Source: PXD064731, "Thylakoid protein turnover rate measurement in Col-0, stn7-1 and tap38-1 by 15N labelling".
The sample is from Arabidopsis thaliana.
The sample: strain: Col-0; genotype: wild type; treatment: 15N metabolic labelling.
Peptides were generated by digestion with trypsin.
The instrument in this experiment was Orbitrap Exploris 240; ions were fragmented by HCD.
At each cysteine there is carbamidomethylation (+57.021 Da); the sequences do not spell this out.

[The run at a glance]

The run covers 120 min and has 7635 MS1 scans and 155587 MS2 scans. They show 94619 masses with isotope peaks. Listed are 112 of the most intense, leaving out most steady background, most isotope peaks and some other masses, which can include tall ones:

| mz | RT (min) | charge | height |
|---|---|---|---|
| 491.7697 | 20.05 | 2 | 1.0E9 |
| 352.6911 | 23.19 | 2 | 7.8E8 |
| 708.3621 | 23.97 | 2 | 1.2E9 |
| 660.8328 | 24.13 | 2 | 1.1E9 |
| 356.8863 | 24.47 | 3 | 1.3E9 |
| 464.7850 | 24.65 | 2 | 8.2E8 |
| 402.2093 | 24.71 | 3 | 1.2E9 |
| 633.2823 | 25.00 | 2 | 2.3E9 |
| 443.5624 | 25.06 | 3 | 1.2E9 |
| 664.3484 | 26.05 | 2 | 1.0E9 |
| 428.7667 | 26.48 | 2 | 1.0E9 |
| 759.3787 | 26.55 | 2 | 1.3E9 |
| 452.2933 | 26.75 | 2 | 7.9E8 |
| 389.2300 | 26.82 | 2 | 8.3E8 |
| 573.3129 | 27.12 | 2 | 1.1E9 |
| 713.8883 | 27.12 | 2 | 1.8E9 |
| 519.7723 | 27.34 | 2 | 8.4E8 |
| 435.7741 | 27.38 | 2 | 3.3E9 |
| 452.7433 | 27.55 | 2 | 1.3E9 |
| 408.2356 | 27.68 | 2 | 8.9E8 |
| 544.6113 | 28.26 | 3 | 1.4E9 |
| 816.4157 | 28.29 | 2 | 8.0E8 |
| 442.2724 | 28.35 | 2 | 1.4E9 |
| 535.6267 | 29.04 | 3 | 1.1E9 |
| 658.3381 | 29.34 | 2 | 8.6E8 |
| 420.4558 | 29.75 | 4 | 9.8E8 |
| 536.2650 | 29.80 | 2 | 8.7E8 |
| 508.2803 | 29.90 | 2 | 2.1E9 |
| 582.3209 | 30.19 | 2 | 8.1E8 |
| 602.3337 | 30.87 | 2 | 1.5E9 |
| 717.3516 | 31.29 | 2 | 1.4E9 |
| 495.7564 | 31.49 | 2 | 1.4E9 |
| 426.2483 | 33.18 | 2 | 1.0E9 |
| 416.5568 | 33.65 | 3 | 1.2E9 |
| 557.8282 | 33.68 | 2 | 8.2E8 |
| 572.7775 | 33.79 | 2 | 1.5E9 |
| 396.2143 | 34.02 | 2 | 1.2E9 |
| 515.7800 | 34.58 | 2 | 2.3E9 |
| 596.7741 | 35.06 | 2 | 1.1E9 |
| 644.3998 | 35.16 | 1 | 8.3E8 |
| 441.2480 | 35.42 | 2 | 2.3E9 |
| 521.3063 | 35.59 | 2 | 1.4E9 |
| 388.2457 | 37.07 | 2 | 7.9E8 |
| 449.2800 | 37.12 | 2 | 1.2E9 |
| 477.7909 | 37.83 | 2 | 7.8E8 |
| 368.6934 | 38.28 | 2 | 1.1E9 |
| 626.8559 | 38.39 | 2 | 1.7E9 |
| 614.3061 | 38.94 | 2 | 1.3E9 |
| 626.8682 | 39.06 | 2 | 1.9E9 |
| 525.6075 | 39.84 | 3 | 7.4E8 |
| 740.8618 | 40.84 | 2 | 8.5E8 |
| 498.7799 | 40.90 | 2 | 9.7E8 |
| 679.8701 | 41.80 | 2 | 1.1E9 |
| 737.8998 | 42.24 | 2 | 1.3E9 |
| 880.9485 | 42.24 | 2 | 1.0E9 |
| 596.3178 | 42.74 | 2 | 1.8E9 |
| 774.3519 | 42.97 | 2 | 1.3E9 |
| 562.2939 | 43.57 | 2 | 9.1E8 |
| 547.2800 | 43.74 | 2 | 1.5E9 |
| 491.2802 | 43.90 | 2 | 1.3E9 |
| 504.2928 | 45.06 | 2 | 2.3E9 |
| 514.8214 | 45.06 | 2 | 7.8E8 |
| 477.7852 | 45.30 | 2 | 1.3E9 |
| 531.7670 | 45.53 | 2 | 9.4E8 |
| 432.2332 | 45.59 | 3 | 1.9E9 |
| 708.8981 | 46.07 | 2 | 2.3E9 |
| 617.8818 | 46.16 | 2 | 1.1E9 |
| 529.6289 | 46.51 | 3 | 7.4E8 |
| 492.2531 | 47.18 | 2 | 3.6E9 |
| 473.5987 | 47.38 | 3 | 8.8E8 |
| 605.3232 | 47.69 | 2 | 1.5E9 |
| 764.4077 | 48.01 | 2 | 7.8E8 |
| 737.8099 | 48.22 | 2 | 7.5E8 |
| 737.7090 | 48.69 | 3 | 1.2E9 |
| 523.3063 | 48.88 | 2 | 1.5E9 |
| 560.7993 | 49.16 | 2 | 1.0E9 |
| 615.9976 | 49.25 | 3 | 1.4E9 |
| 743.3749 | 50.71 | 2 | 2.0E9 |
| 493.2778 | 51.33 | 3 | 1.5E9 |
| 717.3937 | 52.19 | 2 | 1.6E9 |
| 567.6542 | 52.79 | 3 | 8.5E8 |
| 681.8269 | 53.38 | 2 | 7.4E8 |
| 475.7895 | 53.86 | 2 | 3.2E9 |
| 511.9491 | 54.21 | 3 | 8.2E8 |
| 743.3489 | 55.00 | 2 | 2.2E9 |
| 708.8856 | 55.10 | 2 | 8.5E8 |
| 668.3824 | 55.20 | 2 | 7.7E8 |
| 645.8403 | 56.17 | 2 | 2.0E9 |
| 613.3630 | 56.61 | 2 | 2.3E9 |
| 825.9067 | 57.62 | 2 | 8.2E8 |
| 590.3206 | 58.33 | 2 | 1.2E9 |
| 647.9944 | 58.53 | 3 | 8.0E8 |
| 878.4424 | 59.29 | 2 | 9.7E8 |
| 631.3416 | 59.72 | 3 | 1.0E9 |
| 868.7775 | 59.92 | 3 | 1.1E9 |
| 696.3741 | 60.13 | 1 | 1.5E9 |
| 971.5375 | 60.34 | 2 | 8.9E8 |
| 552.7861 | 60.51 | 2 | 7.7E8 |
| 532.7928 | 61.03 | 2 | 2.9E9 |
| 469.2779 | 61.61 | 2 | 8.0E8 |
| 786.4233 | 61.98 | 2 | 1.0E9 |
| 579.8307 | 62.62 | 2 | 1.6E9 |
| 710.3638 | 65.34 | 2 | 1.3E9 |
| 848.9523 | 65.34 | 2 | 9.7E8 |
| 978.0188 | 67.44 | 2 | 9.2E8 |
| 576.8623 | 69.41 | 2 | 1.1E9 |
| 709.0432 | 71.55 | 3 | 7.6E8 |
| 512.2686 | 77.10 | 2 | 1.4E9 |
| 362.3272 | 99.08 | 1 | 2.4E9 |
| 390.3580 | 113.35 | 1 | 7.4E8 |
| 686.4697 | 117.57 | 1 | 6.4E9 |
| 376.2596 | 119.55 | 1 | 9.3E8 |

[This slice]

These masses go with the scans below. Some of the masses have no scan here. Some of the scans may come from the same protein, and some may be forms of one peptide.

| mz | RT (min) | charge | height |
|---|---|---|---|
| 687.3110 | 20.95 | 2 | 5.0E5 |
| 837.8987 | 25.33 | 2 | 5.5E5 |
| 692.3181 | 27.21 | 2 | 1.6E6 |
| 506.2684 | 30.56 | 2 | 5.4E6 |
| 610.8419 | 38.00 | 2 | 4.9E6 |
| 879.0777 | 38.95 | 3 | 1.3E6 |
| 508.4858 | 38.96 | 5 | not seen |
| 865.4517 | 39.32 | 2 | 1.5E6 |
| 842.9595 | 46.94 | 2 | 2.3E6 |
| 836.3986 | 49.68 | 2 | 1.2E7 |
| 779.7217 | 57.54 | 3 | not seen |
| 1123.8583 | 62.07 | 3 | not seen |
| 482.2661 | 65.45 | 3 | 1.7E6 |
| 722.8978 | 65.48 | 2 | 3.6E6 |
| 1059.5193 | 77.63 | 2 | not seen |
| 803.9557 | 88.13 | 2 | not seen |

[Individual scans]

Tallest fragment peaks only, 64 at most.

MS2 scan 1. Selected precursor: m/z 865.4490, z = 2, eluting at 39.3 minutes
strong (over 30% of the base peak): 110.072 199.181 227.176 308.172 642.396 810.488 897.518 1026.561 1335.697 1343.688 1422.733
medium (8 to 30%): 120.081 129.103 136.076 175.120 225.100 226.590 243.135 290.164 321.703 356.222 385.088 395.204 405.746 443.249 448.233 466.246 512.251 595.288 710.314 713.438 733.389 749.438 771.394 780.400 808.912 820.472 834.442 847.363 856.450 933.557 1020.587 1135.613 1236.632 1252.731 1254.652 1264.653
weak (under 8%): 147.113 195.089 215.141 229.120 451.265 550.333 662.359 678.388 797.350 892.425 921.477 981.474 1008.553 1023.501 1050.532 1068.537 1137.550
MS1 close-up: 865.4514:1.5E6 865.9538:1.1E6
Annotated peaks: 175.120 y1 +R, 451.265 y3 +LY, 550.333 y4 +V, 678.388 y5 +Q, 749.438 y6 +A, 820.472 y7 +A, 933.557 y8 +I, 1020.587 y9 +S, 1135.613 y10 +D, 1264.653 y11 +E, 1335.697 y12 +A, 1422.733 y13 +S, 780.400 y14^2 +H, 808.912 y15^2 +G, 308.172 b3 +LGH, 395.204 b4 +S, 466.246 b5 +A, 595.288 b6 +E, 710.314 b7 +D, 797.350 b8 +S, 981.474 b10 +IA, 771.394 y14-18^2, 290.164 b3-18, 448.233 b5-18, 892.425 b9-18, 856.450 prec-18^2, 195.089 int(GH), 225.100 int(HS), 110.072 immonium H, 136.076 immonium Y
Candidates, best first:
* LGHSAEDSIAAQVLYR (secure, 99%)
Source protein: Translocase of chloroplast 159, chloroplastic (TOC159, O81283)

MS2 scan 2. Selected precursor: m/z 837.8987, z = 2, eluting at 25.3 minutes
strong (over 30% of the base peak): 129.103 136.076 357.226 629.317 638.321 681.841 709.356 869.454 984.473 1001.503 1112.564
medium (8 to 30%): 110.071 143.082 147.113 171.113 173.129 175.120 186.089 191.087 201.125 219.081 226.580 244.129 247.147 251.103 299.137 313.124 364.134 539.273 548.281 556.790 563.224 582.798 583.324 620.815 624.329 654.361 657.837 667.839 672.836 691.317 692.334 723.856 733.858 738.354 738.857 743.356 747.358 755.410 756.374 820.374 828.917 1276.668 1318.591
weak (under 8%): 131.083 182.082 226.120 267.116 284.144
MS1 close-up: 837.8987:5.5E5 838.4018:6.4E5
Annotated peaks: 182.082 y1 +Y, 313.124 y2 +M, 563.224 y4 +YS, 691.317 y5 +K, 201.125 b2 +SI, 357.226 b3 +R, 583.324 b5 +PE, 654.361 b6 +A, 755.410 b7 +T, 869.454 b8 +N, 984.473 b9 +D, 556.790 b10^2 +K, 638.321 b11^2 +Y, 681.841 b12^2 +S, 747.358 b13^2 +M, 548.281 b10-17^2, 629.317 b11-18^2, 672.836 b12-18^2, 738.354 b13-18^2, 173.129 a2, 191.087 int(SM-28), 219.081 int(SM), 244.129 int(DK), 251.103 int(YS), 136.076 immonium Y, 738.857 b13-18^2 isotope
Candidates, best first:
* SIRPEATNDKYSMY (secure, 99%)
Source protein: Translocase of chloroplast 159, chloroplastic (TOC159, O81283)

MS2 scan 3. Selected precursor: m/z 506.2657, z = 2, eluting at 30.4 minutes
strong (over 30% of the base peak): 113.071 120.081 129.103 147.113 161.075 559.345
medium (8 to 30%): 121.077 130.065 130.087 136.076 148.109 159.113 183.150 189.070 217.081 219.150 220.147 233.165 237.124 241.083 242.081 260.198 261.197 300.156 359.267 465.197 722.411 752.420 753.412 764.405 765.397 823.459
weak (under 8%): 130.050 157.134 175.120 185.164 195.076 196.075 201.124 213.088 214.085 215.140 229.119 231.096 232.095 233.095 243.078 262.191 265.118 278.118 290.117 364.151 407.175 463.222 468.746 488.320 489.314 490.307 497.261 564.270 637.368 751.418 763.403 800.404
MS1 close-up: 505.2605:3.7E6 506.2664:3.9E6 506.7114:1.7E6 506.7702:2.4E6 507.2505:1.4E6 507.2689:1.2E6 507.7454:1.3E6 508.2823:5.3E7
Annotated peaks: 147.113 y1 +K, 260.198 y2 +I, 359.267 y3 +V, 559.345 y5 +AE, 722.411 y6 +Y, 823.459 y7 +T, 189.070 b2 +GM, 290.117 b3 +T, 129.103 y1-18, 130.087 y1-17, 468.746 y8-18^2, 161.075 a2, 497.261 prec-18^2, 300.156 int(AEV), 364.151 int(YAE), 463.222 int(YAEV), 465.197 int(TYAE), 136.076 immonium Y
Candidates, best first:
* GMTYAEVIK (secure, 99%)
Source protein: Translocase of chloroplast 159, chloroplastic (TOC159, O81283)

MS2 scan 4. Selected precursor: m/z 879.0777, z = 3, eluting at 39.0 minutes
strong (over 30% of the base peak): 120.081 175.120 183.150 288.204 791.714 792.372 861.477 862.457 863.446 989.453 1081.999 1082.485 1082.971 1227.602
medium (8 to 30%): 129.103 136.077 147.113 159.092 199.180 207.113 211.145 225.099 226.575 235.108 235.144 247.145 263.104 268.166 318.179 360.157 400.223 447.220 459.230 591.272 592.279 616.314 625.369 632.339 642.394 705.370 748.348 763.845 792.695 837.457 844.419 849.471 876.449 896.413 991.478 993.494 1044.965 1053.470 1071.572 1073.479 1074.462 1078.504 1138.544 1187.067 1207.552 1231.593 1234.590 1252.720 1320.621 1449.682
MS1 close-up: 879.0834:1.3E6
Annotated peaks: 147.113 y1 +K, 318.179 y4 +GGG, 447.220 y5 +E, 748.348 y8 +ATE, 876.449 y9 +K, 991.478 y10 +D, 1078.504 y11 +S, 1207.552 y12 +E, 1320.621 y13 +L, 1449.682 y14 +E, 896.413 y18^2, 989.453 y20^2 +GE, 1053.470 y21^2 +Q, 1081.999 y22^2 +G, 1138.544 y23^2 +I, 1187.067 y24^2 +P, 791.714 y24^3, 263.104 b2 +FD, 360.157 b3 +P, 129.103 y1-18, 1044.965 y21-17^2, 1073.479 y22-17^2, 235.108 a2, 268.166 int(PIG), 120.081 immonium F
Candidates, best first:
* FDPIGQGEGGEVELESDKATEEGGGK (secure, 99%)
Source protein: Translocase of chloroplast 159, chloroplastic (TOC159, O81283)

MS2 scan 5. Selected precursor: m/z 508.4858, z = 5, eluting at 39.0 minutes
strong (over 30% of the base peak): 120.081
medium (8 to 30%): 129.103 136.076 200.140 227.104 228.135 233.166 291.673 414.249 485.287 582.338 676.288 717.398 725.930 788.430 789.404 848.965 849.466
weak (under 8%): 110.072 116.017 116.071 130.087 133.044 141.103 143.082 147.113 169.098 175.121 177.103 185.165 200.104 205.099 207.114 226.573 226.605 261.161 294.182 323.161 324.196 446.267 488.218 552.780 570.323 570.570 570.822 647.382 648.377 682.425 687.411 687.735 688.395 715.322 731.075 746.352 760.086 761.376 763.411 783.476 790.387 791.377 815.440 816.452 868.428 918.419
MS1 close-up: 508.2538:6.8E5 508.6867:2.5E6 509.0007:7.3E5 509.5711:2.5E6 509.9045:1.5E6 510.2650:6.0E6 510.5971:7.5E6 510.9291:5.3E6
Annotated peaks: 175.121 y1 +R, 414.249 y4 +AAP, 485.287 y5 +A, 582.338 y6 +P, 291.673 y6^2, 682.425 y13^2, 725.930 y14^2 +S, 731.075 y21^3, 760.086 y22^3 +S, 261.161 b2 +LF, 233.166 a2, 120.081 immonium F
Candidates, best first:
* LFSMDRPAGLSSSLRPLKPAAAPR (probable, 90%)
Source protein: Translocase of chloroplast 159, chloroplastic (TOC159, O81283)

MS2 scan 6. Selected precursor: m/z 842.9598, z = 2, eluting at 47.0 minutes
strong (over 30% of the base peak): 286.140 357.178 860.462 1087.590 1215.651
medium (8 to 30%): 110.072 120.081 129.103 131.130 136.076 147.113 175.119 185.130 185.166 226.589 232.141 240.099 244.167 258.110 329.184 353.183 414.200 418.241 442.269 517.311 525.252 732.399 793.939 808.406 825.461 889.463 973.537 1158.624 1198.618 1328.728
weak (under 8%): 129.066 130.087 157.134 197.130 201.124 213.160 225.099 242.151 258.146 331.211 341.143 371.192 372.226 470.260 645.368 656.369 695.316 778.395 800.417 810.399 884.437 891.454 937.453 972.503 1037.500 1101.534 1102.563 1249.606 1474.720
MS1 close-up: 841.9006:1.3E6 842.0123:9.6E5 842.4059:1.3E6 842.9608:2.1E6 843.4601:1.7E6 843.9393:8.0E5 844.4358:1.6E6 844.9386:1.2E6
Annotated peaks: 175.119 y1 +R, 232.141 y2 +G, 331.211 y3 +V, 418.241 y4 +S, 517.311 y5 +V, 645.368 y6 +Q, 732.399 y7 +S, 860.462 y8 +Q, 973.537 y9 +L, 1087.590 y10 +N, 1158.624 y11 +A, 1215.651 y12 +G, 1328.728 y13 +L, 286.140 b3 +GDL, 357.178 b4 +A, 470.260 b5 +L, 1198.618 y12-17, 258.146 a3, 329.184 a4, 442.269 a5, 129.066 int(GA), 157.134 int(LA-28), 185.130 int(LA), 242.151 int(LQ)
Candidates, best first:
* GDLALGANLQSQVSVGR (secure, 99%)
Source protein: Translocase of chloroplast 159, chloroplastic (TOC159, O81283)

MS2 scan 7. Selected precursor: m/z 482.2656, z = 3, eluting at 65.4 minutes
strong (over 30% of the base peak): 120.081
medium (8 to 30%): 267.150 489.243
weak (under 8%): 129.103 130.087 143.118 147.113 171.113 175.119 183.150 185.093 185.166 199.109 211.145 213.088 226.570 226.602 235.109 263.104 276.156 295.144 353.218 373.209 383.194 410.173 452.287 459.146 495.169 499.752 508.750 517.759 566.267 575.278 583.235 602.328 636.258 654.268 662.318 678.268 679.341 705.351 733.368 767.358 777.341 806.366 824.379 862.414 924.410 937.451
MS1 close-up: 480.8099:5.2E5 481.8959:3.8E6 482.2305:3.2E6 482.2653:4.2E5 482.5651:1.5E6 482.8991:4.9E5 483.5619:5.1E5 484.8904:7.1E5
Annotated peaks: 175.119 y1 +R, 489.243 y4 +GQE, 602.328 y5 +L, 733.368 y6 +M, 862.414 y7 +E, 171.113 b2 +VA, 353.218 b4-18, 143.118 a2
Candidates, best first:
* VALSIVEMLGQER (probable, 90%)
Source protein: At5g45170 (At5g45170, Q6NMA9)

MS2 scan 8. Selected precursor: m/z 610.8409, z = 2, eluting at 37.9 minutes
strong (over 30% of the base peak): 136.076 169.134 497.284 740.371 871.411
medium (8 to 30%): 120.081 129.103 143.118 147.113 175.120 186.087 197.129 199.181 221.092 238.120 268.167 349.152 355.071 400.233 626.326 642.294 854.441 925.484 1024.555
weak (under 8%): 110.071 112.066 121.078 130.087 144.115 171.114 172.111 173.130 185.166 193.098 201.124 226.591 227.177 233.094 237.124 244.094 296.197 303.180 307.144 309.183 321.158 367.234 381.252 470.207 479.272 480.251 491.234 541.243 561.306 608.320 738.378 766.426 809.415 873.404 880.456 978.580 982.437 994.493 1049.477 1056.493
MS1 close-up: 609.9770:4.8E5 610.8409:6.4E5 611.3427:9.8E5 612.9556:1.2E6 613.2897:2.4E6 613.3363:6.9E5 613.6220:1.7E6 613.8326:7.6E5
Annotated peaks: 147.113 y1 +K, 307.144 y2 +C, 470.207 y3 +Y, 541.243 y4 +A, 642.294 y5 +T, 854.441 y7 +IV, 925.484 y8 +A, 1024.555 y9 +V, 561.306 y10^2 +P, 197.129 b2 +VP, 296.197 b3 +V, 367.234 b4 +A, 129.103 y1-18, 130.087 y1-17, 169.134 a2, 268.167 int(PVA), 381.252 int(PVAI), 136.076 immonium Y
Candidates, best first:
* VPVAIVTAYCK (secure, 99%)
Source protein: At5g45170 (At5g45170, Q6NMA9)

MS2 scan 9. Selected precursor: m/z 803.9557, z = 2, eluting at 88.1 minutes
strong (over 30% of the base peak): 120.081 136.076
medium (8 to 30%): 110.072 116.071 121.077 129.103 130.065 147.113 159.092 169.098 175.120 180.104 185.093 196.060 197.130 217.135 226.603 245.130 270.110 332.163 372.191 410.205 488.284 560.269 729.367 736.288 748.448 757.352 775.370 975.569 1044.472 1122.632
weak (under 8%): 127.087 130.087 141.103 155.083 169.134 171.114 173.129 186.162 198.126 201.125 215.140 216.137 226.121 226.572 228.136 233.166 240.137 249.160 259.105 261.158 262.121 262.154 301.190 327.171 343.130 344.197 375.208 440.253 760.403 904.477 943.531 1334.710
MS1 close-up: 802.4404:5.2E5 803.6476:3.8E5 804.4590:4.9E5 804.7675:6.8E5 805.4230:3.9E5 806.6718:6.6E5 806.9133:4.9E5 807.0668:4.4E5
Annotated peaks: 147.113 y1 +K, 261.158 y2 +N, 488.284 y4 +NL, 748.448 y6 +LF, 975.569 y8 +NI, 1122.632 y9 +F, 201.125 b2 +LS, 372.191 b4 +GN, 129.103 y1-18, 130.087 y1-17, 240.137 b3-18, 729.367 b7-17, 173.129 a2, 344.197 a4, 259.105 int(SGN), 375.208 int(NIF), 120.081 immonium F
Candidates, best first:
* LSGNIFNILFNLNK (probable, 85%)
* LSANVFNILFNLNK (outside chance, 10%)
More than one sequence is compatible with the scan.
Source protein: Serine/threonine protein phosphatase 2A regulatory subunit B''alpha (B''ALPHA, Q9XGR4)

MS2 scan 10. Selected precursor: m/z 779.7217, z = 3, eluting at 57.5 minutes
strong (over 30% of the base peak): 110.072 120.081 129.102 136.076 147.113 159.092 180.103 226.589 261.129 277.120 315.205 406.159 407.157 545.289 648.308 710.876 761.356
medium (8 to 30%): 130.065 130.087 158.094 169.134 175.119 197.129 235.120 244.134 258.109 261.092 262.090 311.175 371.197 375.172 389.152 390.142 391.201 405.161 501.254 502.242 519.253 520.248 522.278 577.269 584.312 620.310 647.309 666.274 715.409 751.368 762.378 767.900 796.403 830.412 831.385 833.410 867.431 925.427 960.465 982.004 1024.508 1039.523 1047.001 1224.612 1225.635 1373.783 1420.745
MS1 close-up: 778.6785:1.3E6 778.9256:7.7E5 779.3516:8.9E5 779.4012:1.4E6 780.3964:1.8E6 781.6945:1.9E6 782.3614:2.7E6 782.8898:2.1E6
Annotated peaks: 175.119 y1 +R, 545.289 y4 +PLC, 796.403 y6 +NH, 925.427 y7 +E, 1024.508 y8 +V, 1224.612 y10 +SL, 1420.745 y12 +PV, 710.876 y12^2, 767.900 y13^2 +N, 833.410 y14^2 +M, 982.004 y17^2 +PSL, 261.129 b2 +LM[Oxidation], 375.172 b3 +N, 158.094 y1-17, 197.129 b2-64, 311.175 b3-64, 110.072 immonium H
Candidates, best first:
* LM[Oxidation]NPSLMNPVSLVENHPLCR (secure, 99%)
Source protein: Translocase of chloroplast 159, chloroplastic (TOC159, O81283)

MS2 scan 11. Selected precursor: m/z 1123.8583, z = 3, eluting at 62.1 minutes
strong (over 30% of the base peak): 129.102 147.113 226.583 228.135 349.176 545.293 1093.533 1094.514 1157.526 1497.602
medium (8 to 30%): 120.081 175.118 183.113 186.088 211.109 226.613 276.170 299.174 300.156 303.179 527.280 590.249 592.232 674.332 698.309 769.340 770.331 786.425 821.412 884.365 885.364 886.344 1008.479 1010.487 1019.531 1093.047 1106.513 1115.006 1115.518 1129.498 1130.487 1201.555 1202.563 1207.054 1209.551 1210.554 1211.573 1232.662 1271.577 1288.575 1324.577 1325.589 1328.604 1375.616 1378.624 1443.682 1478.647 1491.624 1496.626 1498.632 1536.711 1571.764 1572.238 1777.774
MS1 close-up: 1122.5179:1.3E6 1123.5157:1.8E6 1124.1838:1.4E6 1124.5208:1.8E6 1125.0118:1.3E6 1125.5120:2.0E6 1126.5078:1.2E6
Annotated peaks: 147.113 y1 +K, 349.176 y3 +SD, 545.293 y5 +PV, 674.332 y6 +E, 821.412 y7 +F, 1094.514 y10 +SGE, 1209.551 y11 +D, 1324.577 y12 +D, 1496.626 y14 +GD, 1157.526 y21^2, 1207.054 y22^2 +V, 1271.577 y23^2 +E, 1378.624 y25^2 +TL, 1478.647 y27^2 +AE, 228.135 b2 +IN, 299.174 b3 +A, 1210.554 b23^2, 129.102 y1-18, 527.280 y5-18, 211.109 b2-17, 698.309 b7-17, 1129.498 b21-18^2, 1201.555 b23-18^2, 186.088 int(NA), 120.081 immonium F, 1325.589 y12 isotope
Candidates, best first:
* INADAETLEVAN[Deamidated]KFDQIGDDDSGEFEPVSDK (uncertain, 45%)
* INADAETLEVANKFDQ[Deamidated]IGDDDSGEFEPVSDK (outside chance, 30%)
Too few site-determining ions to place the modification firmly.
Source protein: Translocase of chloroplast 159, chloroplastic (TOC159, O81283), if the peptide is right

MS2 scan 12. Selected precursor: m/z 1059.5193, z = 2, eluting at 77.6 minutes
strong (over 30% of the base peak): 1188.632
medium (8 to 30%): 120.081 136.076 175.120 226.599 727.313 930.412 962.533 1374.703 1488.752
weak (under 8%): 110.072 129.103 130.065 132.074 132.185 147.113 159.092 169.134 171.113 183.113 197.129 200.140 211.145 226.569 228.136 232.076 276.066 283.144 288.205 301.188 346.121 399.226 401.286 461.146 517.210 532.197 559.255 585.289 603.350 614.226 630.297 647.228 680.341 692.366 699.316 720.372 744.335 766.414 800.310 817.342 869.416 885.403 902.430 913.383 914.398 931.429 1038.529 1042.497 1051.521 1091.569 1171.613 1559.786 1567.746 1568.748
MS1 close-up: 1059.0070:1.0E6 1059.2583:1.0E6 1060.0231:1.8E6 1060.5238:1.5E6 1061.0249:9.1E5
Annotated peaks: 175.120 y1 +R, 288.205 y2 +L, 401.286 y3 +L, 603.350 y5 +SD, 766.414 y6 +Y, 962.533 y8 +PV, 1091.569 y9 +E, 1188.632 y10 +P, 1374.703 y11 +W, 1488.752 y12 +N, 1559.786 y13 +A, 171.113 b2 +LG, 399.226 b4 +LD, 559.255 b5 +C, 630.297 b6 +A, 744.335 b7 +N, 930.412 b8 +W, 1171.613 y10-17, 727.313 b7-17, 913.383 b8-17, 169.134 int(PV-28), 197.129 int(PV), 232.076 int(CA), 276.066 int(DC), 346.121 int(CAN), 461.146 int(DCAN), 532.197 int(CANW), 136.076 immonium Y, 159.092 immonium W
Candidates, best first:
* LGLDCANWPEPVYSDLLR (secure, 99%)
Source protein: At5g45170 (At5g45170, Q6NMA9)

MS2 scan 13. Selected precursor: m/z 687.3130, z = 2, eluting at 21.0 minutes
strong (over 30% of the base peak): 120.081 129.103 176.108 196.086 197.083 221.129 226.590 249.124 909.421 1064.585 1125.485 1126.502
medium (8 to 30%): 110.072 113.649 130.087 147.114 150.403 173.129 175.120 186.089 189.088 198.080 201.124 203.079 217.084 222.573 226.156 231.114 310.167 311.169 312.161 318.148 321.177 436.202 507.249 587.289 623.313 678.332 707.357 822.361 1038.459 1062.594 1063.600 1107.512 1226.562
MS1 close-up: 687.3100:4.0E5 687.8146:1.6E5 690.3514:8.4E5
Annotated peaks: 147.114 y1 +K, 321.177 y3 +SS, 436.202 y4 +D, 507.249 y5 +A, 707.357 y7 +SI, 909.421 y9 +SD, 1038.459 y10 +E, 1125.485 y11 +S, 1226.562 y12 +T, 249.124 b2 +FT, 129.103 y1-18, 130.087 y1-17, 231.114 b2-18, 318.148 b3-18, 221.129 a2, 173.129 int(SI-28), 189.088 int(TS), 201.124 int(SI), 217.084 int(SE), 120.081 immonium F
Candidates, best first:
* FTSESDSIADSSK (secure, 99%)
Source protein: Translocase of chloroplast 159, chloroplastic (TOC159, O81283)

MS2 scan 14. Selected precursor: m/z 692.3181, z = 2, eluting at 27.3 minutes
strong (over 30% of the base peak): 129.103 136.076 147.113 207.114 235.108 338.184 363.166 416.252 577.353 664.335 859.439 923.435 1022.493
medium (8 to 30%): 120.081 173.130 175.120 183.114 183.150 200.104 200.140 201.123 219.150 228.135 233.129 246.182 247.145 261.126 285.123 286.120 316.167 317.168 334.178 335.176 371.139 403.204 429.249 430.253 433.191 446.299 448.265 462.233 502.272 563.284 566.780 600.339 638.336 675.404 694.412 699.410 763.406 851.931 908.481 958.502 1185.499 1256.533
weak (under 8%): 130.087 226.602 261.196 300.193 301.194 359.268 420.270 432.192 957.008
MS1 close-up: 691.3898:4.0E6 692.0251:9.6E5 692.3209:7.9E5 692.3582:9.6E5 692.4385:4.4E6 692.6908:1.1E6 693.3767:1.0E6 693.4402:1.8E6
Annotated peaks: 175.120 y1 +R, 338.184 y2 +Y, 200.140 b2 +KA, 183.114 b2-17, 120.081 immonium F, 136.076 immonium Y
Candidates, best first:
* KAYFEEYDYR (probable, 90%)
Source protein: Translocase of chloroplast 159, chloroplastic (TOC159, O81283)
Looks chimeric with: YAQVCVTM[Oxidation]PTAK (2+, m/z 692.83): 147.113 y1, 235.108 b2, 363.166 b3, 416.252 y4, 462.233 b4, 563.284 y5, 664.335 y6, 763.406 y7, 923.435 y8

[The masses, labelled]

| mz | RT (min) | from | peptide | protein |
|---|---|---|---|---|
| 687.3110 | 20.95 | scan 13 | FTSESDSIADSSK | TOC159 |
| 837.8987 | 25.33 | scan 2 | SIRPEATNDKYSMY | TOC159 |
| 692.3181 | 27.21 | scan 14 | KAYFEEYDYR | TOC159 |
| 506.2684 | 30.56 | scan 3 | GMTYAEVIK | TOC159 |
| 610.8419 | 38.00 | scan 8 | VPVAIVTAYCK | At5g45170 (Q6NMA9) |
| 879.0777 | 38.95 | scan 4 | FDPIGQGEGGEVELESDKATEEGGGK | TOC159 |
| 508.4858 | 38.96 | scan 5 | LFSMDRPAGLSSSLRPLKPAAAPR | TOC159 |
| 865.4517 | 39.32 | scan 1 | LGHSAEDSIAAQVLYR | TOC159 |
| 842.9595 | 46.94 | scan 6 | GDLALGANLQSQVSVGR | TOC159 |
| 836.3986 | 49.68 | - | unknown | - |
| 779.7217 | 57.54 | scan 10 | LM[Oxidation]NPSLMNPVSLVENHPLCR | TOC159 |
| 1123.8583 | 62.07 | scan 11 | INADAETLEVAN[Deamidated]KFDQIGDDDSGEFEPVSDK (only a guess) | TOC159, if the peptide is right |
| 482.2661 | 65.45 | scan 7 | VALSIVEMLGQER | At5g45170 (Q6NMA9) |
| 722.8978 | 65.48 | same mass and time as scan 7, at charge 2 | VALSIVEMLGQER | At5g45170 (Q6NMA9) |
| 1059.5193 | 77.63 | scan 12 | LGLDCANWPEPVYSDLLR | At5g45170 (Q6NMA9) |
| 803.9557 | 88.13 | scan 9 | LSGNIFNILFNLNK | B''ALPHA |

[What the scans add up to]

- Scans 1, 2, 3, 4, 5, 6, 10, 13 and 14: 9 peptides of Translocase of chloroplast 159, chloroplastic (TOC159, O81283). These scans cover residues 299-311, 345-353, 433-458, 734-757, 804-819, 1022-1041, 1168-1177, 1429-1445 and 1490-1503 of its 1503 residues. Scan 11 may belong here too.
- Scans 7, 8 and 12: 3 peptides of At5g45170 (At5g45170, Q6NMA9). These scans cover residues 107-124, 194-204 and 209-221 of its 372 residues.